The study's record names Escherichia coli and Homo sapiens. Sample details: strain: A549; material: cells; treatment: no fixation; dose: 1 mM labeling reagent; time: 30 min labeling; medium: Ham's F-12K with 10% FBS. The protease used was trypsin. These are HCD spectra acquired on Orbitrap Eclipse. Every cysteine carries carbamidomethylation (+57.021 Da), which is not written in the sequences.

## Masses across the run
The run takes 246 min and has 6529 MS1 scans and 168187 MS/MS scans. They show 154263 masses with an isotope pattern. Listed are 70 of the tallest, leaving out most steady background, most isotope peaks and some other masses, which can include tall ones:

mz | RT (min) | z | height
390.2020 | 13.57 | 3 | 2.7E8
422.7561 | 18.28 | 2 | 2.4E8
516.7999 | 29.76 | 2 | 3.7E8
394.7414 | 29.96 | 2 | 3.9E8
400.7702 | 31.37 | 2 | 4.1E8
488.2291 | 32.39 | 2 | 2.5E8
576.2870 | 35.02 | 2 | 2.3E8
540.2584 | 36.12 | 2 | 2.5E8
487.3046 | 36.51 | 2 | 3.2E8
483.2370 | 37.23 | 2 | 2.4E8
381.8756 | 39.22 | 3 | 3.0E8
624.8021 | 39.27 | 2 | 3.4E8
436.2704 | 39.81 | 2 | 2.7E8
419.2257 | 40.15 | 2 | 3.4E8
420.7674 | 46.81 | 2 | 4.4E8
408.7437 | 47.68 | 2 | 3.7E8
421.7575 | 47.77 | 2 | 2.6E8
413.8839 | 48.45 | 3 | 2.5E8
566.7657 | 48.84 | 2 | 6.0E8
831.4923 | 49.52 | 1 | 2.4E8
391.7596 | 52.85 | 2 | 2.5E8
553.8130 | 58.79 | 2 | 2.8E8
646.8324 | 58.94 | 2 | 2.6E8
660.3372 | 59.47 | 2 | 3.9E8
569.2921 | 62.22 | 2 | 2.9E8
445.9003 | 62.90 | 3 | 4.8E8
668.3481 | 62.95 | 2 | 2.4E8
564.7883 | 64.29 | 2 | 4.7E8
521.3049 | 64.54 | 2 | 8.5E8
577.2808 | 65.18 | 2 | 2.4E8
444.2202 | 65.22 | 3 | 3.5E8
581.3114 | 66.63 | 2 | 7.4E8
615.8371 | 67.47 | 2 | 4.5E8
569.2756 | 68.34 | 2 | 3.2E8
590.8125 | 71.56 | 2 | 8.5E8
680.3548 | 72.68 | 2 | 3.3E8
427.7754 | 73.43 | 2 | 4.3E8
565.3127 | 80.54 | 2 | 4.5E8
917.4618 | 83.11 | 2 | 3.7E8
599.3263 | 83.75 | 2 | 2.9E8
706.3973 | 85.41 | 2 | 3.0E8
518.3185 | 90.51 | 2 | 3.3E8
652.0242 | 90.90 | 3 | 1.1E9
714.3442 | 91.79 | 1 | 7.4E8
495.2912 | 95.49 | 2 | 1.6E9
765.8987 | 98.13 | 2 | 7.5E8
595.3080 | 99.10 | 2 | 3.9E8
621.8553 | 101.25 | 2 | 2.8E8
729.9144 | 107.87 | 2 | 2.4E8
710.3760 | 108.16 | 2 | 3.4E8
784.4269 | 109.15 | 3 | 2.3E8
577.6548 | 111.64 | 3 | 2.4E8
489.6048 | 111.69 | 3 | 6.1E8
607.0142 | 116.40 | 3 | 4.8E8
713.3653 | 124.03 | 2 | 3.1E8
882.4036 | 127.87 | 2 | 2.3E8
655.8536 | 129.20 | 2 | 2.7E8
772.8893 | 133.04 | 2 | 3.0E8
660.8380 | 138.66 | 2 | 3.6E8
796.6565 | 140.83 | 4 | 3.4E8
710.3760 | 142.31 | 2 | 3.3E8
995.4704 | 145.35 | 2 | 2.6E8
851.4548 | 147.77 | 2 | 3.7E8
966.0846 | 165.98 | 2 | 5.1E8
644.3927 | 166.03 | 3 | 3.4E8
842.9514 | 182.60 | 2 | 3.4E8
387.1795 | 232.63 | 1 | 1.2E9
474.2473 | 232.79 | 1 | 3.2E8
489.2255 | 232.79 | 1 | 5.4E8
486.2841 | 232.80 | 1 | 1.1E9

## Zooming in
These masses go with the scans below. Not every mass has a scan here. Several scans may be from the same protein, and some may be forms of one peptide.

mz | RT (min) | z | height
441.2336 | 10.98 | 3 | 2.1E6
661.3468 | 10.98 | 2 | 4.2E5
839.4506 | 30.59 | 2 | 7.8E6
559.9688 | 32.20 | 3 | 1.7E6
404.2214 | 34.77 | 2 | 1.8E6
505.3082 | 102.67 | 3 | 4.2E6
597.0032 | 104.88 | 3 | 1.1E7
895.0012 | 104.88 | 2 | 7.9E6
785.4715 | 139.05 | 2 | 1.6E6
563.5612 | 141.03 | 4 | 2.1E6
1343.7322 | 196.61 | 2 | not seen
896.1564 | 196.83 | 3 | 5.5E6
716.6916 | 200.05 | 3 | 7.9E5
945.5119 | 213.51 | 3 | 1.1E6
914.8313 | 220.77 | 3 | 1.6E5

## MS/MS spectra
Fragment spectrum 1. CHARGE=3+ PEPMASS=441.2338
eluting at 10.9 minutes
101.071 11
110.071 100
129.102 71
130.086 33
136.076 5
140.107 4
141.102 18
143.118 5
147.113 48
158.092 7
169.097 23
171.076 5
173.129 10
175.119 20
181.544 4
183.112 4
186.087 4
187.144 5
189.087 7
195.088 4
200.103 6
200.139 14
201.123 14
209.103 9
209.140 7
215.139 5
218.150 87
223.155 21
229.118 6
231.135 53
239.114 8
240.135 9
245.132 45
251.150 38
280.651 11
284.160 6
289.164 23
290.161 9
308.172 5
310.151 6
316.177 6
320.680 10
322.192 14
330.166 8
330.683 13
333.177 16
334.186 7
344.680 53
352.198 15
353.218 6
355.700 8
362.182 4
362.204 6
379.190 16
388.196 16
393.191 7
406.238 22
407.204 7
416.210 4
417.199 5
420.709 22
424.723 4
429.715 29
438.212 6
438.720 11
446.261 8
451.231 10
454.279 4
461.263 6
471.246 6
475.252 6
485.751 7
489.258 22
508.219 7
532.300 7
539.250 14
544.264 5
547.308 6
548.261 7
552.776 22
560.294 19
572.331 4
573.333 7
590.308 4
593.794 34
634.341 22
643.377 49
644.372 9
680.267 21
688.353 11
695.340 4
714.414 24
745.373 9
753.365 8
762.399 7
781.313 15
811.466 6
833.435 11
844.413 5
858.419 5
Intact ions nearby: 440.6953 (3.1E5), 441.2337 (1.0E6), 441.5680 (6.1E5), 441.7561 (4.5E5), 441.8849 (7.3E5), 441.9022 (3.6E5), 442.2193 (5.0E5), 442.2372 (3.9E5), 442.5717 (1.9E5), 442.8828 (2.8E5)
Peak annotations: {"147.113": "y1", "218.150": "y2", "333.177": "y3", "446.261": "y4", "547.308": "y5", "634.341": "y6", "762.399": "y7", "833.435": "y8", "485.751": "y9^2", "251.150": "b2", "352.198": "b3", "489.258": "b4", "245.132": "b4^2", "560.294": "b5", "280.651": "b5^2", "688.353": "b6", "344.680": "b6^2", "388.196": "b7^2", "438.720": "b8^2", "552.776": "b10^2", "129.102": "y1-H2O", "130.086": "y1-NH3", "200.139": "y2-H2O", "201.123": "y2-NH3", "745.373": "y7-NH3", "334.186": "b3-H2O", "471.246": "b4-H2O", "379.190": "b7-H2O^2", "858.419": "b8-H2O", "429.715": "b8-H2O^2", "544.264": "b10-NH3^2", "223.155": "a2", "461.263": "a4", "532.300": "a5", "171.076": "int ST-H2O", "187.144": "int LT-CO", "189.087": "int ST", "200.103": "int AQ", "209.103": "int HA", "215.139": "int LT", "229.118": "int LD", "239.114": "int TH", "310.151": "int THA", "330.166": "int TLD", "417.199": "int STLD", "438.212": "int THAQ", "101.071": "immonium Q", "110.071": "immonium H"}
Sequences that fit:
  HLTHAQSTLDAK [99%]
From: 3-beta-hydroxysteroid-Delta(8),Delta(7)-isomerase (EBP, Q15125)
Probably mixed in: VTGDDSMR/2 at m/z 440.70, with y1 175.119, y3 393.191, y4 508.219, y6 680.267, y7 781.313

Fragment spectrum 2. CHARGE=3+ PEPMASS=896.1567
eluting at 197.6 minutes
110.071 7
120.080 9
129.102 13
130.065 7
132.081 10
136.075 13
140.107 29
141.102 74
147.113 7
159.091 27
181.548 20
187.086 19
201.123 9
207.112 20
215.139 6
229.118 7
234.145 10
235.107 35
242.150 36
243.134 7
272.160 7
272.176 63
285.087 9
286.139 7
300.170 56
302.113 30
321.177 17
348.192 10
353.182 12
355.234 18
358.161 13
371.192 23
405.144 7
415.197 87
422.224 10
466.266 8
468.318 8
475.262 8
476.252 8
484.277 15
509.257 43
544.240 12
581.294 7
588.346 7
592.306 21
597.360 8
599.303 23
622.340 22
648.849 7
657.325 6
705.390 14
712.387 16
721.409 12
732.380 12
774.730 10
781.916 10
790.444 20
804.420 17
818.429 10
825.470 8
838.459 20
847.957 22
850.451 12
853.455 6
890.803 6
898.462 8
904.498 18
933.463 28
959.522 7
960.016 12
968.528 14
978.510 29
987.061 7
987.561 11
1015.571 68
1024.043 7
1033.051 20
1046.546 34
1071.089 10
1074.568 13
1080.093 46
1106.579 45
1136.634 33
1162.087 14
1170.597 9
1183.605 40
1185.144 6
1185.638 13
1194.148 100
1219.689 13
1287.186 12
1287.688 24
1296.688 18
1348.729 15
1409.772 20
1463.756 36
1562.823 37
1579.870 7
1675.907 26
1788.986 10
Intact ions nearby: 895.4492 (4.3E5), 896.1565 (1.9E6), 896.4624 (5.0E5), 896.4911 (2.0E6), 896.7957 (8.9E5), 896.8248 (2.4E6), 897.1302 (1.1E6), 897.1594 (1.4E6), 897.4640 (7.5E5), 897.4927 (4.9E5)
Peak annotations: {"147.113": "y1", "234.145": "y2", "321.177": "y3", "422.224": "y4", "509.257": "y5", "622.340": "y6", "721.409": "y7", "850.451": "y8", "978.510": "y9", "1219.689": "y11", "1348.729": "y12", "1463.756": "y13", "732.380": "y13^2", "1562.823": "y14", "781.916": "y14^2", "1675.907": "y15", "838.459": "y15^2", "1788.986": "y16", "987.061": "y17^2", "1015.571": "y18^2", "1080.093": "y19^2", "1136.634": "y20^2", "1194.148": "y21^2", "1287.186": "y22^2", "300.170": "b2", "415.197": "b3", "657.325": "b5", "898.462": "b7", "129.102": "y1-H2O", "1071.089": "y19-H2O^2", "1185.144": "y21-H2O^2", "1185.638": "y21-NH3^2", "272.176": "a2", "201.123": "int IS", "215.139": "int LE-CO", "229.118": "int DL", "242.150": "int GK(prop)", "243.134": "int LE", "302.113": "int WD", "353.182": "int EGK(prop)-H2O", "355.234": "int GK(prop)I", "358.161": "int DLE", "371.192": "int EGK(prop)", "468.318": "int GK(prop)II", "484.277": "int LEGK(prop)", "544.240": "int WDLE", "159.091": "immonium W", "987.561": "y17^2 M+1", "1287.688": "y22^2 M+1"}
Sequences that fit:
  IWDLEGK(prop)IIVDELKQEVISTSSK [90%]
From: Small ribosomal subunit protein RACK1 (RACK1, P63244)

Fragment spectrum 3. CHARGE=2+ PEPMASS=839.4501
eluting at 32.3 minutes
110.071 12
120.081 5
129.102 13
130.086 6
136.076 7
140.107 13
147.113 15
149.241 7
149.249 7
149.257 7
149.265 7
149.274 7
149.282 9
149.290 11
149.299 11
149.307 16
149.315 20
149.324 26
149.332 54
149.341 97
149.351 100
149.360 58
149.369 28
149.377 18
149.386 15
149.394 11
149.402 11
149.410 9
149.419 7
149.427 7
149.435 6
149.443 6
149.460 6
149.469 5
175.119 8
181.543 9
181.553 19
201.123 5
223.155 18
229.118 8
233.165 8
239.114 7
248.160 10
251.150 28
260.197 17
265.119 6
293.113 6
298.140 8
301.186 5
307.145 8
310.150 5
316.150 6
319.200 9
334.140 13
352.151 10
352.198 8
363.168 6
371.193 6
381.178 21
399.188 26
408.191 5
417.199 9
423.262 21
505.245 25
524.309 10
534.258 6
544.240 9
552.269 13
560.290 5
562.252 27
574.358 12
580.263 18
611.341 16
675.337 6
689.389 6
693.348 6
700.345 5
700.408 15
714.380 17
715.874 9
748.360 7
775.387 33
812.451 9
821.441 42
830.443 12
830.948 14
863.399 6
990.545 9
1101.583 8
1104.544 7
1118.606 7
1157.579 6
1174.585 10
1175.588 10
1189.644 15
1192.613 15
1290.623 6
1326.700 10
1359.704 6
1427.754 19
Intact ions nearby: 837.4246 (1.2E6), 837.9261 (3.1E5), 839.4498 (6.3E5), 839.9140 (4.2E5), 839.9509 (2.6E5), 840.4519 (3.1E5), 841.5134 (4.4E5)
Relative to scan 1, this peptide measures about 356.21 Da heavier. Recurring here: that scan's b2, b3, b5 and y1. Shifted by that mass: that scan's y2 to 574.358 (y5 here), y3 to 689.389 (y6 here), y6 to 990.545 (y9 here), y7 to 1118.606 (y10 here), y8 to 1189.644 (y11 here).
Peak annotations: {"147.113": "y1", "248.160": "y2", "319.200": "y3", "574.358": "y5", "689.389": "y6", "990.545": "y9", "1118.606": "y10", "1189.644": "y11", "1326.700": "y12", "1427.754": "y13", "714.380": "y13^2", "251.150": "b2", "352.198": "b3", "560.290": "b5", "775.387": "b7", "1104.544": "b10", "1175.588": "b11", "1359.704": "b12", "715.874": "b13^2", "129.102": "y1-H2O", "130.086": "y1-NH3", "301.186": "y3-H2O", "1101.583": "y10-NH3", "1157.579": "b11-H2O", "223.155": "a2", "830.443": "parent-H2O^2", "310.150": "int THA", "371.193": "int DAK(prop)", "417.199": "int STLD", "110.071": "immonium H", "830.948": "parent-H2O^2 M+1"}
Sequences that fit:
  HLTHAQSTLDAK(prop)ATK [90%]
From: 3-beta-hydroxysteroid-Delta(8),Delta(7)-isomerase (EBP, Q15125)

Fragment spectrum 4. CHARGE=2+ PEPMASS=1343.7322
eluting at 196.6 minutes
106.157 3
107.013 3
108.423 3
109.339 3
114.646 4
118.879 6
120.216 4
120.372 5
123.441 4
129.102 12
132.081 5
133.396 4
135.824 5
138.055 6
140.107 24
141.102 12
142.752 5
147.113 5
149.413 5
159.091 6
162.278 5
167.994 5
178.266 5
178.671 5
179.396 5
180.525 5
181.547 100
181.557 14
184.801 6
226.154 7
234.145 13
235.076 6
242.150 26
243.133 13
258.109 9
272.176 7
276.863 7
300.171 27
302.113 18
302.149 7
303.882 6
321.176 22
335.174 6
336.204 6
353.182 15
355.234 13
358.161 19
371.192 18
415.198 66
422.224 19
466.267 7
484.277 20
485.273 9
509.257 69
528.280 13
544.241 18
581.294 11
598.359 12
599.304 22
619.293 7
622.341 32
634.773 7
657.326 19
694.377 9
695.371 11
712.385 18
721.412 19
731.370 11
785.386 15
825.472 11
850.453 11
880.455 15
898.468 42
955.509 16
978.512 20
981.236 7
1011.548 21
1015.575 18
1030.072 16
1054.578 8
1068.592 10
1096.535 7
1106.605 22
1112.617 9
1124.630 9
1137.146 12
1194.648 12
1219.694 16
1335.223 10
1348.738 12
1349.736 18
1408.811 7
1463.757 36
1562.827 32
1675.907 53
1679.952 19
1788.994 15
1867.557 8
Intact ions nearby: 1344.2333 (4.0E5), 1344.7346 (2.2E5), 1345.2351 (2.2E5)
Same neutral mass as scan 2, at another charge. The peaks in common include scan 2's y9, y11, y12, y13, y14, y15, y16 and y18^2.
Peak annotations: {"147.113": "y1", "234.145": "y2", "321.176": "y3", "422.224": "y4", "509.257": "y5", "622.341": "y6", "721.412": "y7", "850.453": "y8", "978.512": "y9", "1106.605": "y10", "1219.694": "y11", "1348.738": "y12", "1463.757": "y13", "1562.827": "y14", "1675.907": "y15", "1788.994": "y16", "1015.575": "y18^2", "300.171": "b2", "415.198": "b3", "528.280": "b4", "657.326": "b5", "898.468": "b7", "1011.548": "b8", "1124.630": "b9", "129.102": "y1-H2O", "880.455": "b7-H2O", "272.176": "a2", "1335.223": "parent-NH3^2", "242.150": "int GK(prop)", "243.133": "int LE", "258.109": "int QE", "302.113": "int WD", "353.182": "int EGK(prop)-H2O", "355.234": "int GK(prop)I", "358.161": "int DLE", "371.192": "int EGK(prop)", "484.277": "int LEGK(prop)", "485.273": "int KQEV", "544.241": "int WDLE", "159.091": "immonium W", "1349.736": "y12 M+1"}
Sequences that fit:
  IWDLEGK(prop)IIVDELKQEVISTSSK [90%]
From: Small ribosomal subunit protein RACK1 (RACK1, P63244)

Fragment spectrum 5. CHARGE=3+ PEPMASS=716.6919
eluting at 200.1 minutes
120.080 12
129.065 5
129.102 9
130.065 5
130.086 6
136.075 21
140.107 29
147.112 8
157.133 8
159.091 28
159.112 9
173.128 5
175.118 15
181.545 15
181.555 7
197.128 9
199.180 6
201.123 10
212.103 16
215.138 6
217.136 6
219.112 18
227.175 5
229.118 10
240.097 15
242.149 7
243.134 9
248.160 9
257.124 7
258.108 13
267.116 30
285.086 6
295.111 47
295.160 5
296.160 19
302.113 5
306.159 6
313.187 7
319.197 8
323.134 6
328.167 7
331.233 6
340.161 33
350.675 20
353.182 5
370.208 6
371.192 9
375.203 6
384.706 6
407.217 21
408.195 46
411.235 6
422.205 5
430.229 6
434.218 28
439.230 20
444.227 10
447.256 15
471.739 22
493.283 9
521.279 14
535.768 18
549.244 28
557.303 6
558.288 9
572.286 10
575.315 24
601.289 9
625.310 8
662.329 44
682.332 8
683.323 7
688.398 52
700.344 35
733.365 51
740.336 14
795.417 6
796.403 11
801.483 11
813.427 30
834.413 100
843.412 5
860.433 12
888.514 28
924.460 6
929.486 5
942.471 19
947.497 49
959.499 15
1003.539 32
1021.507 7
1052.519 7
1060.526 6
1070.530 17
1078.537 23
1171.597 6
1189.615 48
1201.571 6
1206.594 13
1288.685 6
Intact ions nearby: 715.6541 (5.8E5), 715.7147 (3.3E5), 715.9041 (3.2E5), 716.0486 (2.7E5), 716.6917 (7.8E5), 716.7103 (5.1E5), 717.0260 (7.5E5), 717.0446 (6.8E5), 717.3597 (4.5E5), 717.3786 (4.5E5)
Peak annotations: {"175.118": "y1", "306.159": "y2", "434.218": "y3", "549.244": "y4", "662.329": "y5", "733.365": "y6", "834.413": "y7", "947.497": "y8", "1078.537": "y9", "1206.594": "y10", "313.187": "b2", "444.227": "b3", "572.286": "b4", "700.344": "b5", "350.675": "b5^2", "813.427": "b6", "407.217": "b6^2", "942.471": "b7", "471.739": "b7^2", "1070.530": "b8", "535.768": "b8^2", "1201.571": "b9", "601.289": "b9^2", "929.486": "y8-H2O", "1060.526": "y9-H2O", "296.160": "b2-NH3", "682.332": "b5-H2O", "683.323": "b5-NH3", "795.417": "b6-H2O", "796.403": "b6-NH3", "924.460": "b7-H2O", "1052.519": "b8-H2O", "197.128": "int LT-H2O", "201.123": "int LD-CO", "215.138": "int LT", "229.118": "int LD", "240.097": "int EQ-H2O", "242.149": "int QL", "243.134": "int LE", "257.124": "int QQ", "258.108": "int EQ", "353.182": "int QLE-H2O", "370.208": "int QQL", "371.192": "int QLE"}
Sequences that fit:
  QK(prop)MQQLEQMLTALDQMR [85%]
From: Signal transducer and activator of transcription 3 (STAT3, P40763)

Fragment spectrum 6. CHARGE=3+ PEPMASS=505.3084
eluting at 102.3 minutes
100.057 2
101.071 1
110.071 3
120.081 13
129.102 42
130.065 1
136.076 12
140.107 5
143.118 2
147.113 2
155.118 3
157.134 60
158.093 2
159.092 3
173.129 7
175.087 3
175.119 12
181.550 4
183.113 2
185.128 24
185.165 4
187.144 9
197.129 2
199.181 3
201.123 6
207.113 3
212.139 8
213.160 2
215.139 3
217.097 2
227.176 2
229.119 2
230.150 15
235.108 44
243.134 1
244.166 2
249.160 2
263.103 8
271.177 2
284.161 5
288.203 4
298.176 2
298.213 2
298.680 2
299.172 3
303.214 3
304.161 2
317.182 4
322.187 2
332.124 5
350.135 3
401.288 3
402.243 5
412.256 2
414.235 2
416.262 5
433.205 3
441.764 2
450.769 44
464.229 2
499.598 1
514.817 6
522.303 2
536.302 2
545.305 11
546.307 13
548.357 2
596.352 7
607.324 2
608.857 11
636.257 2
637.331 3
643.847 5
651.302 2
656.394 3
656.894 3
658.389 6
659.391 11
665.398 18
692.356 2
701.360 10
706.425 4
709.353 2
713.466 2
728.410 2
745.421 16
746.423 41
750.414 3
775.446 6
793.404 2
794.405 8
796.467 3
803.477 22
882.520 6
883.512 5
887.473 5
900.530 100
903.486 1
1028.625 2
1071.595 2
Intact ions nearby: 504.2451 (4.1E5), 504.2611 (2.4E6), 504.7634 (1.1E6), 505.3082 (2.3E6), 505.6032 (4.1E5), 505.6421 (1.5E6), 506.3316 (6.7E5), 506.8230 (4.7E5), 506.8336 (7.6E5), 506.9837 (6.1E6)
Peak annotations: {"175.119": "y1", "288.203": "y2", "401.288": "y3", "548.357": "y4", "706.425": "y6", "803.477": "y7", "402.243": "y7^2", "900.530": "y8", "450.769": "y8^2", "1028.625": "y9", "514.817": "y9^2", "608.857": "y11^2", "665.398": "y12^2", "185.128": "b2", "298.213": "b3", "158.093": "y1-NH3", "271.177": "y2-NH3", "882.520": "y8-H2O", "883.512": "y8-NH3", "441.764": "y8-H2O^2", "656.394": "y12-H2O^2", "157.134": "a2", "173.129": "int LS-CO", "183.113": "int LS-H2O", "199.181": "int IL-CO", "201.123": "int LS", "212.139": "int TK-H2O", "227.176": "int IL", "230.150": "int TK", "299.172": "int STK-H2O", "317.182": "int STK", "414.235": "int STKP", "120.081": "immonium F", "656.894": "y12-H2O^2 M+1"}
Sequences that fit:
  AILSTKPPGTFLLR [99%]
From: Signal transducer and activator of transcription 3 (STAT3, P40763)
Probably mixed in: DFSLEQLR/2 at m/z 504.26, with b2 263.103, b3 350.135, y3 416.262, y4 545.305, y5 658.389, y6 745.421

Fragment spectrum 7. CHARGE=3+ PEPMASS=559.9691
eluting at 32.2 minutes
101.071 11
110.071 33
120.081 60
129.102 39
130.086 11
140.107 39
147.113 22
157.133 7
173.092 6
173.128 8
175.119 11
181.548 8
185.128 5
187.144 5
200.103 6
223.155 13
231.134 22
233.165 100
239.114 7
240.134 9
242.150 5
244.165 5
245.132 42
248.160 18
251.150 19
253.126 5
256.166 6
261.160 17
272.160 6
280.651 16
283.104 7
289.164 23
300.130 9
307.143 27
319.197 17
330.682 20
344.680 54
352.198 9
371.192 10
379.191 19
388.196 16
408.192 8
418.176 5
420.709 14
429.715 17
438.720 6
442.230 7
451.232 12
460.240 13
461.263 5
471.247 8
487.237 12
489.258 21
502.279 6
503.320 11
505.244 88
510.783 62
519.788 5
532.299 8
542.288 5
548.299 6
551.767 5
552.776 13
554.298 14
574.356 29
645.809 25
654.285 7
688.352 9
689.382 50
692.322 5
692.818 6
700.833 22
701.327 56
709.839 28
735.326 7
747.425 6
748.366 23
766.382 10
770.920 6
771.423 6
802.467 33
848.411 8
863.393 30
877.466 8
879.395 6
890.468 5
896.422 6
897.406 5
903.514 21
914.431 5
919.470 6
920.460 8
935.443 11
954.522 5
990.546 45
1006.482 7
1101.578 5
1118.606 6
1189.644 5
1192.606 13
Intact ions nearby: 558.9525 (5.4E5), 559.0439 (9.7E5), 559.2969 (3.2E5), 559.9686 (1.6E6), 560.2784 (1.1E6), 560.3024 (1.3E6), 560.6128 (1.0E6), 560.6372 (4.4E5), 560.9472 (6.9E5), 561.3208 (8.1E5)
Same neutral mass as scan 3, in a different charge state and at about the same time. Recurring here: that scan's y1, y2, y3, y5, y6, y9, y10 and y11.
Peak annotations: {"147.113": "y1", "248.160": "y2", "319.197": "y3", "503.320": "y4", "574.356": "y5", "689.382": "y6", "802.467": "y7", "903.514": "y8", "990.546": "y9", "1118.606": "y10", "1189.644": "y11", "770.920": "y14^2", "251.150": "b2", "352.198": "b3", "489.258": "b4", "245.132": "b4^2", "280.651": "b5^2", "688.352": "b6", "344.680": "b6^2", "388.196": "b7^2", "438.720": "b8^2", "552.776": "b10^2", "129.102": "y1-H2O", "130.086": "y1-NH3", "231.134": "y2-NH3", "1101.578": "y10-NH3", "471.247": "b4-H2O", "542.288": "b5-H2O", "379.191": "b7-H2O^2", "429.715": "b8-H2O^2", "223.155": "a2", "461.263": "a4", "554.298": "parent-NH3^3", "371.192": "int DAK(prop)", "442.230": "int DAK(prop)A", "101.071": "immonium Q", "110.071": "immonium H", "771.423": "y14^2 M+1"}
Sequences that fit:
  HLTHAQSTLDAK(prop)ATK [90%]
From: 3-beta-hydroxysteroid-Delta(8),Delta(7)-isomerase (EBP, Q15125)

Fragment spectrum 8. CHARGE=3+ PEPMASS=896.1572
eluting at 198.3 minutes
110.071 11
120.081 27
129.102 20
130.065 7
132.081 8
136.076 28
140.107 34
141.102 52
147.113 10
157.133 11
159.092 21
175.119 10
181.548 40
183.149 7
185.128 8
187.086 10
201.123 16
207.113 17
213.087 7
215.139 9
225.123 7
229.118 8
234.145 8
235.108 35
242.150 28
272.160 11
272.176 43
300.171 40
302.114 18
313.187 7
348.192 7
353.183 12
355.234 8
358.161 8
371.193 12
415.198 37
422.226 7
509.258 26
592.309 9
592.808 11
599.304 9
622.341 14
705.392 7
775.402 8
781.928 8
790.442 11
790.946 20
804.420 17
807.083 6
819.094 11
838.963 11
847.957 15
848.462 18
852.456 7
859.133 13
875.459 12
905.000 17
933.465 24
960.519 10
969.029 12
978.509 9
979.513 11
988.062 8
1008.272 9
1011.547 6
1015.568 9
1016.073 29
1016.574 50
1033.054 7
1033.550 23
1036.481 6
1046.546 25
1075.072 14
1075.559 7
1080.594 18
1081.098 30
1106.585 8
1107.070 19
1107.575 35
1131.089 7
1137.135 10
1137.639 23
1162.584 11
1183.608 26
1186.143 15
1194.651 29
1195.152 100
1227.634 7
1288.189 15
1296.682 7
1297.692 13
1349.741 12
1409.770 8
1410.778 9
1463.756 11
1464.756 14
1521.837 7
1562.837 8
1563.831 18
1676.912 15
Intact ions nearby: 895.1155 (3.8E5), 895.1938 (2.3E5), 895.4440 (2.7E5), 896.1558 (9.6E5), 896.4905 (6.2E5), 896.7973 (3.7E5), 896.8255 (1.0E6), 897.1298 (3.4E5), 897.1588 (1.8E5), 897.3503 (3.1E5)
The same neutral mass as scan 4, in a different charge state, but 2 min later. Shared peaks include that scan's y2, y4, y5, y6, y9, y13, y14 and y18^2.
Peak annotations: {"147.113": "y1", "234.145": "y2", "422.226": "y4", "509.258": "y5", "622.341": "y6", "978.509": "y9", "1463.756": "y13", "1562.837": "y14", "781.928": "y14^2", "1015.568": "y18^2", "300.171": "b2", "415.198": "b3", "1011.547": "b8", "1033.054": "b17^2", "129.102": "y1-H2O", "1563.831": "b13-NH3", "1080.594": "b18-H2O^2", "1081.098": "b18-NH3^2", "272.176": "a2", "353.183": "int EGK(prop)-H2O", "355.234": "int GK(prop)I", "358.161": "int DLE", "371.193": "int EGK(prop)", "159.092": "immonium W", "1464.756": "y13 M+1"}
Sequences that fit:
  IWDLEGK(prop)IIVDELKQEVISTSSK [90%]
From: Small ribosomal subunit protein RACK1 (RACK1, P63244)

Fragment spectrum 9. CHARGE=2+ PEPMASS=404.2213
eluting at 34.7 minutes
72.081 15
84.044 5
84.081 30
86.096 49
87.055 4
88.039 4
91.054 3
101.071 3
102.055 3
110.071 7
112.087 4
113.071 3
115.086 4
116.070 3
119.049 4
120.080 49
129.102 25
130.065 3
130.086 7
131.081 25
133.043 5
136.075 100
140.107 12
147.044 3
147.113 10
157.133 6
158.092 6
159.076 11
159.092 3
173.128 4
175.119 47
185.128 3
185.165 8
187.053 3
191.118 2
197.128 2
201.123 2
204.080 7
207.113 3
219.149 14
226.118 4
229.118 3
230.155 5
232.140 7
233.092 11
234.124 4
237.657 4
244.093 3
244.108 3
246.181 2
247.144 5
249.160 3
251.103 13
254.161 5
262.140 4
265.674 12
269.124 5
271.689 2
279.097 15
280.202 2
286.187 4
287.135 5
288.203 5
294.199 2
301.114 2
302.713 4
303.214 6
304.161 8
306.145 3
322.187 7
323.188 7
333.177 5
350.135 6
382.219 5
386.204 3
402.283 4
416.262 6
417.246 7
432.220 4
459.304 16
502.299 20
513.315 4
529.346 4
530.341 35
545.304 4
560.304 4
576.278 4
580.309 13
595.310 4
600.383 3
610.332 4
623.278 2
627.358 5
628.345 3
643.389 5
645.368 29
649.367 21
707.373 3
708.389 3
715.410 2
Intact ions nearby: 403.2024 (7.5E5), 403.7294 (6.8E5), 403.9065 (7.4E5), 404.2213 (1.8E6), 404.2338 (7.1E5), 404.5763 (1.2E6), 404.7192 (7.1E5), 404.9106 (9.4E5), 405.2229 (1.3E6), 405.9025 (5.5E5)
Peak annotations: {"175.119": "y1", "304.161": "y2", "502.299": "y4", "649.367": "y5", "159.076": "b2", "306.145": "b3", "158.092": "y1-NH3", "287.135": "y2-NH3", "386.204": "y3-NH3", "131.081": "a2", "72.081": "immonium V", "84.044": "immonium E-H2O", "102.055": "immonium E", "112.087": "immonium R-NH3", "120.080": "immonium F"}
Sequences that fit:
  SAFVVER [90%]
From: Signal transducer and activator of transcription 3 (STAT3, P40763)

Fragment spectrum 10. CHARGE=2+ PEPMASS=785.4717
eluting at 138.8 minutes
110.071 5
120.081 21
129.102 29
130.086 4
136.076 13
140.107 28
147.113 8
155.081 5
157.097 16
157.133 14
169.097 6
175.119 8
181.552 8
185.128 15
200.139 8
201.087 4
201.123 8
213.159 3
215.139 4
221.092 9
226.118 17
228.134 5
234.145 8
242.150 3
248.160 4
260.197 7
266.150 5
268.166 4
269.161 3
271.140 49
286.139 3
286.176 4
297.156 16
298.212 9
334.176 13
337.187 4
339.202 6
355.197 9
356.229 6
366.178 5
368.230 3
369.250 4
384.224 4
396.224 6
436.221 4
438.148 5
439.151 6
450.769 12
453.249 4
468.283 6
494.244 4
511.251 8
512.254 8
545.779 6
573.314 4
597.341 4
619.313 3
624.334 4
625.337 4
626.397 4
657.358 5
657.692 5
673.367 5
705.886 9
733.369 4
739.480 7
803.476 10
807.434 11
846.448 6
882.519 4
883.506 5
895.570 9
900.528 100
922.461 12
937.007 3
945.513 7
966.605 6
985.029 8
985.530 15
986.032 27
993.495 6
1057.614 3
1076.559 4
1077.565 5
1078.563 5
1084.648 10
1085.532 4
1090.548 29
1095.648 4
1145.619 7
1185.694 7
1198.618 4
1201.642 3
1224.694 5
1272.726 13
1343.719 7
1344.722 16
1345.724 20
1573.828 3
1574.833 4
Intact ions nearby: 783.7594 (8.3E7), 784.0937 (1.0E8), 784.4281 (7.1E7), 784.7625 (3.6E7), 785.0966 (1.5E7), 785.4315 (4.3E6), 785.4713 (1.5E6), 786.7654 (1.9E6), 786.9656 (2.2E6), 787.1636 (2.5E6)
Relative to scan 6, this peptide measures about 56.03 Da heavier. Recurring here: that scan's b2, b3, y1, y7, y8 and y8^2. Moved by the same mass: scan 6's y9 to 1084.648.
Peak annotations: {"175.119": "y1", "803.476": "y7", "900.528": "y8", "450.769": "y8^2", "1084.648": "y9", "1185.694": "y10", "1272.726": "y11", "185.128": "b2", "298.212": "b3", "882.519": "y8-H2O", "883.506": "y8-NH3", "468.283": "b5-H2O", "157.133": "a2", "120.081": "immonium F"}
Sequences that fit:
  AILSTK(prop)PPGTFLLR [90%]
From: Signal transducer and activator of transcription 3 (STAT3, P40763)

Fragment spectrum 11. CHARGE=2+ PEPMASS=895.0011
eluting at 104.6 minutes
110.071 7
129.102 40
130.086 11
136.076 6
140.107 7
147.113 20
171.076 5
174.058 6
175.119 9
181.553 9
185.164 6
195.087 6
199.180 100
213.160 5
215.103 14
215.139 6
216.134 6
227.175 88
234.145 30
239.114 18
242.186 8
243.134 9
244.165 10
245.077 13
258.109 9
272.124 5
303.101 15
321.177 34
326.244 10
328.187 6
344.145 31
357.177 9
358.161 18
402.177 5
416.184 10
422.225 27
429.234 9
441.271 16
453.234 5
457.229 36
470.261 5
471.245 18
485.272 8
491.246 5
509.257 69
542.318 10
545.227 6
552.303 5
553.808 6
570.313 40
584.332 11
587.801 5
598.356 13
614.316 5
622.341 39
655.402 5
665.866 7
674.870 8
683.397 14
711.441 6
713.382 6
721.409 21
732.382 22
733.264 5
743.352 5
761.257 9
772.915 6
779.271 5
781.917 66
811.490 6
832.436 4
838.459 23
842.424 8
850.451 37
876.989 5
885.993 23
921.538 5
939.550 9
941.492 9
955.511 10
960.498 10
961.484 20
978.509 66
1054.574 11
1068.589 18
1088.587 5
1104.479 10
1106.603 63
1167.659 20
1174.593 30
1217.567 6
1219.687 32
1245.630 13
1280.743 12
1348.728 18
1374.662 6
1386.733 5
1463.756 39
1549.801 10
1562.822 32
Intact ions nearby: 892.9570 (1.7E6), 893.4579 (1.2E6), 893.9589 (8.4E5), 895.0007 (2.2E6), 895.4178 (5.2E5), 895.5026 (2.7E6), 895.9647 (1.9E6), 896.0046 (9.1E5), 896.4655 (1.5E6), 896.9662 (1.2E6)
Relative to scan 2, this peptide measures about 897.46 Da lighter. The peaks in common include scan 2's y9, y11, y12, y13, y13^2, y14, y14^2 and y15^2.
Peak annotations: {"147.113": "y1", "234.145": "y2", "321.177": "y3", "422.225": "y4", "509.257": "y5", "622.341": "y6", "721.409": "y7", "850.451": "y8", "978.509": "y9", "1106.603": "y10", "553.808": "y10^2", "1219.687": "y11", "1348.728": "y12", "674.870": "y12^2", "1463.756": "y13", "732.382": "y13^2", "1562.822": "y14", "781.917": "y14^2", "838.459": "y15^2", "227.175": "b2", "326.244": "b3", "441.271": "b4", "570.313": "b5", "683.397": "b6", "811.490": "b7", "939.550": "b8", "1068.589": "b9", "1167.659": "b10", "584.332": "b10^2", "1280.743": "b11", "129.102": "y1-H2O", "130.086": "y1-NH3", "216.134": "y2-H2O", "491.246": "y5-H2O", "832.436": "y8-H2O", "960.498": "y9-H2O", "961.484": "y9-NH3", "1088.587": "y10-H2O", "665.866": "y12-H2O^2", "772.915": "y14-H2O^2", "552.303": "b5-H2O", "921.538": "b8-H2O", "199.180": "a2", "542.318": "a5", "655.402": "a6", "885.993": "parent-H2O^2", "185.164": "int IV-CO", "213.160": "int IV", "215.103": "int VD", "215.139": "int EL-CO", "242.186": "int LK", "243.134": "int EL", "245.077": "int DE", "258.109": "int QE", "328.187": "int IVD", "344.145": "int VDE", "357.177": "int QEV", "358.161": "int DEL", "429.234": "int EVIS", "457.229": "int IVDE", "470.261": "int QEVI", "485.272": "int KQEV"}
Sequences that fit:
  IIVDELKQEVISTSSK [99%]
From: Small ribosomal subunit protein RACK1 (RACK1, P63244)

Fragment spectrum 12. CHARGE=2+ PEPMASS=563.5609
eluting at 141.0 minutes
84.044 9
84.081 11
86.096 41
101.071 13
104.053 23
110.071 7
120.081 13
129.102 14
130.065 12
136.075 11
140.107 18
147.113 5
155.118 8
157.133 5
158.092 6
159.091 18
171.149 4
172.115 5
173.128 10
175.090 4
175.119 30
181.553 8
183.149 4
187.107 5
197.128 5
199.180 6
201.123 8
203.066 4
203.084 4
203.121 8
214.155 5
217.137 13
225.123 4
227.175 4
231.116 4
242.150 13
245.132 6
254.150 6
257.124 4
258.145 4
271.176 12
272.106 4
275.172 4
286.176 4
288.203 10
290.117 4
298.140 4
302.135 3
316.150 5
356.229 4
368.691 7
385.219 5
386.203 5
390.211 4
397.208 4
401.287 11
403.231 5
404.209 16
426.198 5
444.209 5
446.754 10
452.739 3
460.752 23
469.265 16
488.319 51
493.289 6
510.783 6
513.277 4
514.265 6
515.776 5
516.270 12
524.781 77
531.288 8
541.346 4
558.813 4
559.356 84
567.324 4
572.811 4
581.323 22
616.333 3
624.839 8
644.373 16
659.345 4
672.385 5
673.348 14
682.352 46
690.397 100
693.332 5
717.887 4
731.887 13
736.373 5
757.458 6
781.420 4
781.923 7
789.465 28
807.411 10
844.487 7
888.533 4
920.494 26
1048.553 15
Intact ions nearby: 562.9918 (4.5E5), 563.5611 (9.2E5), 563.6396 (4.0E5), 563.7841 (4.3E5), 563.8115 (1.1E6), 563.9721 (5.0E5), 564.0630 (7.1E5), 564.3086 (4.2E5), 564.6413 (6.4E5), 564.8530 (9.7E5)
Peak annotations: nothing assigned
Sequences that fit: unknown

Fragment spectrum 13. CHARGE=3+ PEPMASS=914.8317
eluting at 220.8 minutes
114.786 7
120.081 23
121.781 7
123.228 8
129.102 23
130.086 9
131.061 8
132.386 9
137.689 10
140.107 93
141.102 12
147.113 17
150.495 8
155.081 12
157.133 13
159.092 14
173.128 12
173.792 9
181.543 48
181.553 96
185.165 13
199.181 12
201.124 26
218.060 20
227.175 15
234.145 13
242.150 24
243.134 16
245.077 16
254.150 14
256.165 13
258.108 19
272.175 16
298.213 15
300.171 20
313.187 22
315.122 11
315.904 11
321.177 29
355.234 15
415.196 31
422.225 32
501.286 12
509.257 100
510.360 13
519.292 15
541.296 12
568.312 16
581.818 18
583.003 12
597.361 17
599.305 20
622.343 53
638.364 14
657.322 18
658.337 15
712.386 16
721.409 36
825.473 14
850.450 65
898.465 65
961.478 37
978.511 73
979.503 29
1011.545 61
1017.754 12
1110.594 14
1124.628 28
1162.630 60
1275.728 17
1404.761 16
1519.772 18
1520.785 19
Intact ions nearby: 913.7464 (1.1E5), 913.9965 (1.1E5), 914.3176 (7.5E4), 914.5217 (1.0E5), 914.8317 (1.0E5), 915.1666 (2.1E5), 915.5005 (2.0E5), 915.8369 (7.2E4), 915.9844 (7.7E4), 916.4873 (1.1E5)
Compared with scan 4, this peptide measures about 56.02 Da heavier. Shared peaks include scan 4's y2, y3, y4, y5, y6, y7, y8 and y9. Moved by the same mass: scan 4's y10 to 1162.630, y11 to 1275.728, y12 to 1404.761, y13 to 1519.772.
Peak annotations: {"147.113": "y1", "234.145": "y2", "321.177": "y3", "422.225": "y4", "509.257": "y5", "622.343": "y6", "721.409": "y7", "850.450": "y8", "978.511": "y9", "1162.630": "y10", "581.818": "y10^2", "1275.728": "y11", "638.364": "y11^2", "1404.761": "y12", "1519.772": "y13", "300.171": "b2", "415.196": "b3", "657.322": "b5", "898.465": "b7", "1011.545": "b8", "1124.628": "b9", "129.102": "y1-H2O", "130.086": "y1-NH3", "961.478": "y9-NH3", "272.175": "a2", "173.128": "int IS-CO", "199.181": "int II-CO", "201.124": "int IS", "227.175": "int II", "242.150": "int GK(prop)", "243.134": "int LE", "245.077": "int DE", "258.108": "int QE", "298.213": "int K(prop)I", "313.187": "int K(prop)Q", "355.234": "int GK(prop)I", "541.296": "int K(prop)QEV", "159.092": "immonium W", "1520.785": "y13 M+1"}
Sequences that fit:
  IWDLEGK(prop)IIVDELK(prop)QEVISTSSK [90%]
From: Small ribosomal subunit protein RACK1 (RACK1, P63244)

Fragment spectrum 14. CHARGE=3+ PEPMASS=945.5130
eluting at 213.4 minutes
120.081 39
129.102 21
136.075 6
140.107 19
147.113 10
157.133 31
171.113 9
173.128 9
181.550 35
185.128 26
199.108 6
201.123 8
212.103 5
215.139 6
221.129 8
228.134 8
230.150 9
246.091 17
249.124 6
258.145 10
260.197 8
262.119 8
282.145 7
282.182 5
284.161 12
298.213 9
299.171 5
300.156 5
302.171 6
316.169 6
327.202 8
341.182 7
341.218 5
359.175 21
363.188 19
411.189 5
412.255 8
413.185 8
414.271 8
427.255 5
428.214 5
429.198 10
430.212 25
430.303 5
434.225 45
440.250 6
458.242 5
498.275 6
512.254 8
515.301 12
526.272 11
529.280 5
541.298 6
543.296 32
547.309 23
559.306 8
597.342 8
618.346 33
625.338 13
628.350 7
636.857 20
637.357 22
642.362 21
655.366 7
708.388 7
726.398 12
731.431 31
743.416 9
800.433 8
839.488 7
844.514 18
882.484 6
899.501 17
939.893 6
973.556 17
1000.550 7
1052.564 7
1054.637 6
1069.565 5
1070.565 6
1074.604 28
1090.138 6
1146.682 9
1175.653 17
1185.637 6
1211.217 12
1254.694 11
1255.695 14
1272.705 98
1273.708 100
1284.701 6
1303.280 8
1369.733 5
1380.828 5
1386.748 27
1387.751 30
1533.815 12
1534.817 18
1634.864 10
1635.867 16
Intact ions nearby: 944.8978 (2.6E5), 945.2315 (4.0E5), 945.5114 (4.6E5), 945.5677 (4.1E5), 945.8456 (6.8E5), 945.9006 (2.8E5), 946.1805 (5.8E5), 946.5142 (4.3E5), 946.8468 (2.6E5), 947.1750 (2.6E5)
Peak annotations: {"147.113": "y1", "363.188": "y3", "434.225": "y4", "547.309": "y5", "618.346": "y6", "731.431": "y7", "844.514": "y8", "973.556": "y9", "1074.604": "y10", "1175.653": "y11", "1272.705": "y12", "636.857": "y12^2", "1386.748": "y13", "1533.815": "y14", "1634.864": "y15", "185.128": "b2", "316.169": "b3", "430.212": "b4", "543.296": "b5", "642.362": "b6", "743.416": "b7", "800.433": "b8", "899.501": "b9", "1000.550": "b10", "129.102": "y1-H2O", "258.145": "y2-H2O", "1254.694": "y12-H2O", "1369.733": "y13-NH3", "413.185": "b4-NH3", "526.272": "b5-NH3", "625.338": "b6-NH3", "882.484": "b9-NH3", "1069.565": "b11-H2O", "1070.565": "b11-NH3", "157.133": "a2", "515.301": "a5", "171.113": "int PT-CO", "173.128": "int VT-CO", "199.108": "int PT", "201.123": "int VT", "212.103": "int NP", "215.139": "int LT", "221.129": "int TF-CO", "228.134": "int NL", "246.091": "int MN", "249.124": "int TF", "262.119": "int FN", "282.145": "int PTT-H2O", "284.161": "int TSL-H2O", "298.213": "int ILA", "300.156": "int PTT", "302.171": "int TSL", "327.202": "int NLV", "359.175": "int IMN", "427.255": "int EILA", "429.198": "int PTTE", "458.242": "int MNLV", "655.366": "int PTTEIL", "120.081": "immonium F", "637.357": "y12^2 M+1", "1255.695": "y12-H2O M+1", "1273.708": "y12 M+1", "1387.751": "y13 M+1", "1534.817": "y14 M+1", "1635.867": "y15 M+1"}
Sequences that fit:
  AIMNLVTGVTSLTFNPTTEILAIASEK [99%]
From: U3 small nucleolar RNA-associated protein 18 homolog (UTP18, Q9Y5J1)

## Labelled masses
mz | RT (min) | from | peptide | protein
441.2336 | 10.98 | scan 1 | HLTHAQSTLDAK | EBP
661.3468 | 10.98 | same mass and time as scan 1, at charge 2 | HLTHAQSTLDAK | EBP
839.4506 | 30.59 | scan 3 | HLTHAQSTLDAK(prop)ATK | EBP
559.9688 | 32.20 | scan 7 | HLTHAQSTLDAK(prop)ATK | EBP
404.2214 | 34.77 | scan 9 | SAFVVER | STAT3
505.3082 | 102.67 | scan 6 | AILSTKPPGTFLLR | STAT3
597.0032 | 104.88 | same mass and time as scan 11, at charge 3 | IIVDELKQEVISTSSK | RACK1
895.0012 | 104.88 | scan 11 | IIVDELKQEVISTSSK | RACK1
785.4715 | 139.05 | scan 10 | AILSTK(prop)PPGTFLLR | STAT3
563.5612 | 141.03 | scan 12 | unassigned | -
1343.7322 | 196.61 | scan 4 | IWDLEGK(prop)IIVDELKQEVISTSSK | RACK1
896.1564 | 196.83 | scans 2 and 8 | IWDLEGK(prop)IIVDELKQEVISTSSK | RACK1
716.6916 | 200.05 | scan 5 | QK(prop)MQQLEQMLTALDQMR | STAT3
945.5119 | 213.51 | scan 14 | AIMNLVTGVTSLTFNPTTEILAIASEK | UTP18
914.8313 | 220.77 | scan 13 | IWDLEGK(prop)IIVDELK(prop)QEVISTSSK | RACK1

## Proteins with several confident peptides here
- Scans 1, 3 and 7: 2 peptides of 3-beta-hydroxysteroid-Delta(8),Delta(7)-isomerase (EBP, Q15125). These scans cover residues 210-224 of its 230 residues.
- Scans 2, 4, 8, 11 and 13: 2 peptides of Small ribosomal subunit protein RACK1 (RACK1, P63244). These scans cover residues 258-280 of its 317 residues.
- Scans 5, 6, 9 and 10: 3 peptides of Signal transducer and activator of transcription 3 (STAT3, P40763). These scans cover residues 198-214, 319-325 and 596-609 of its 770 residues.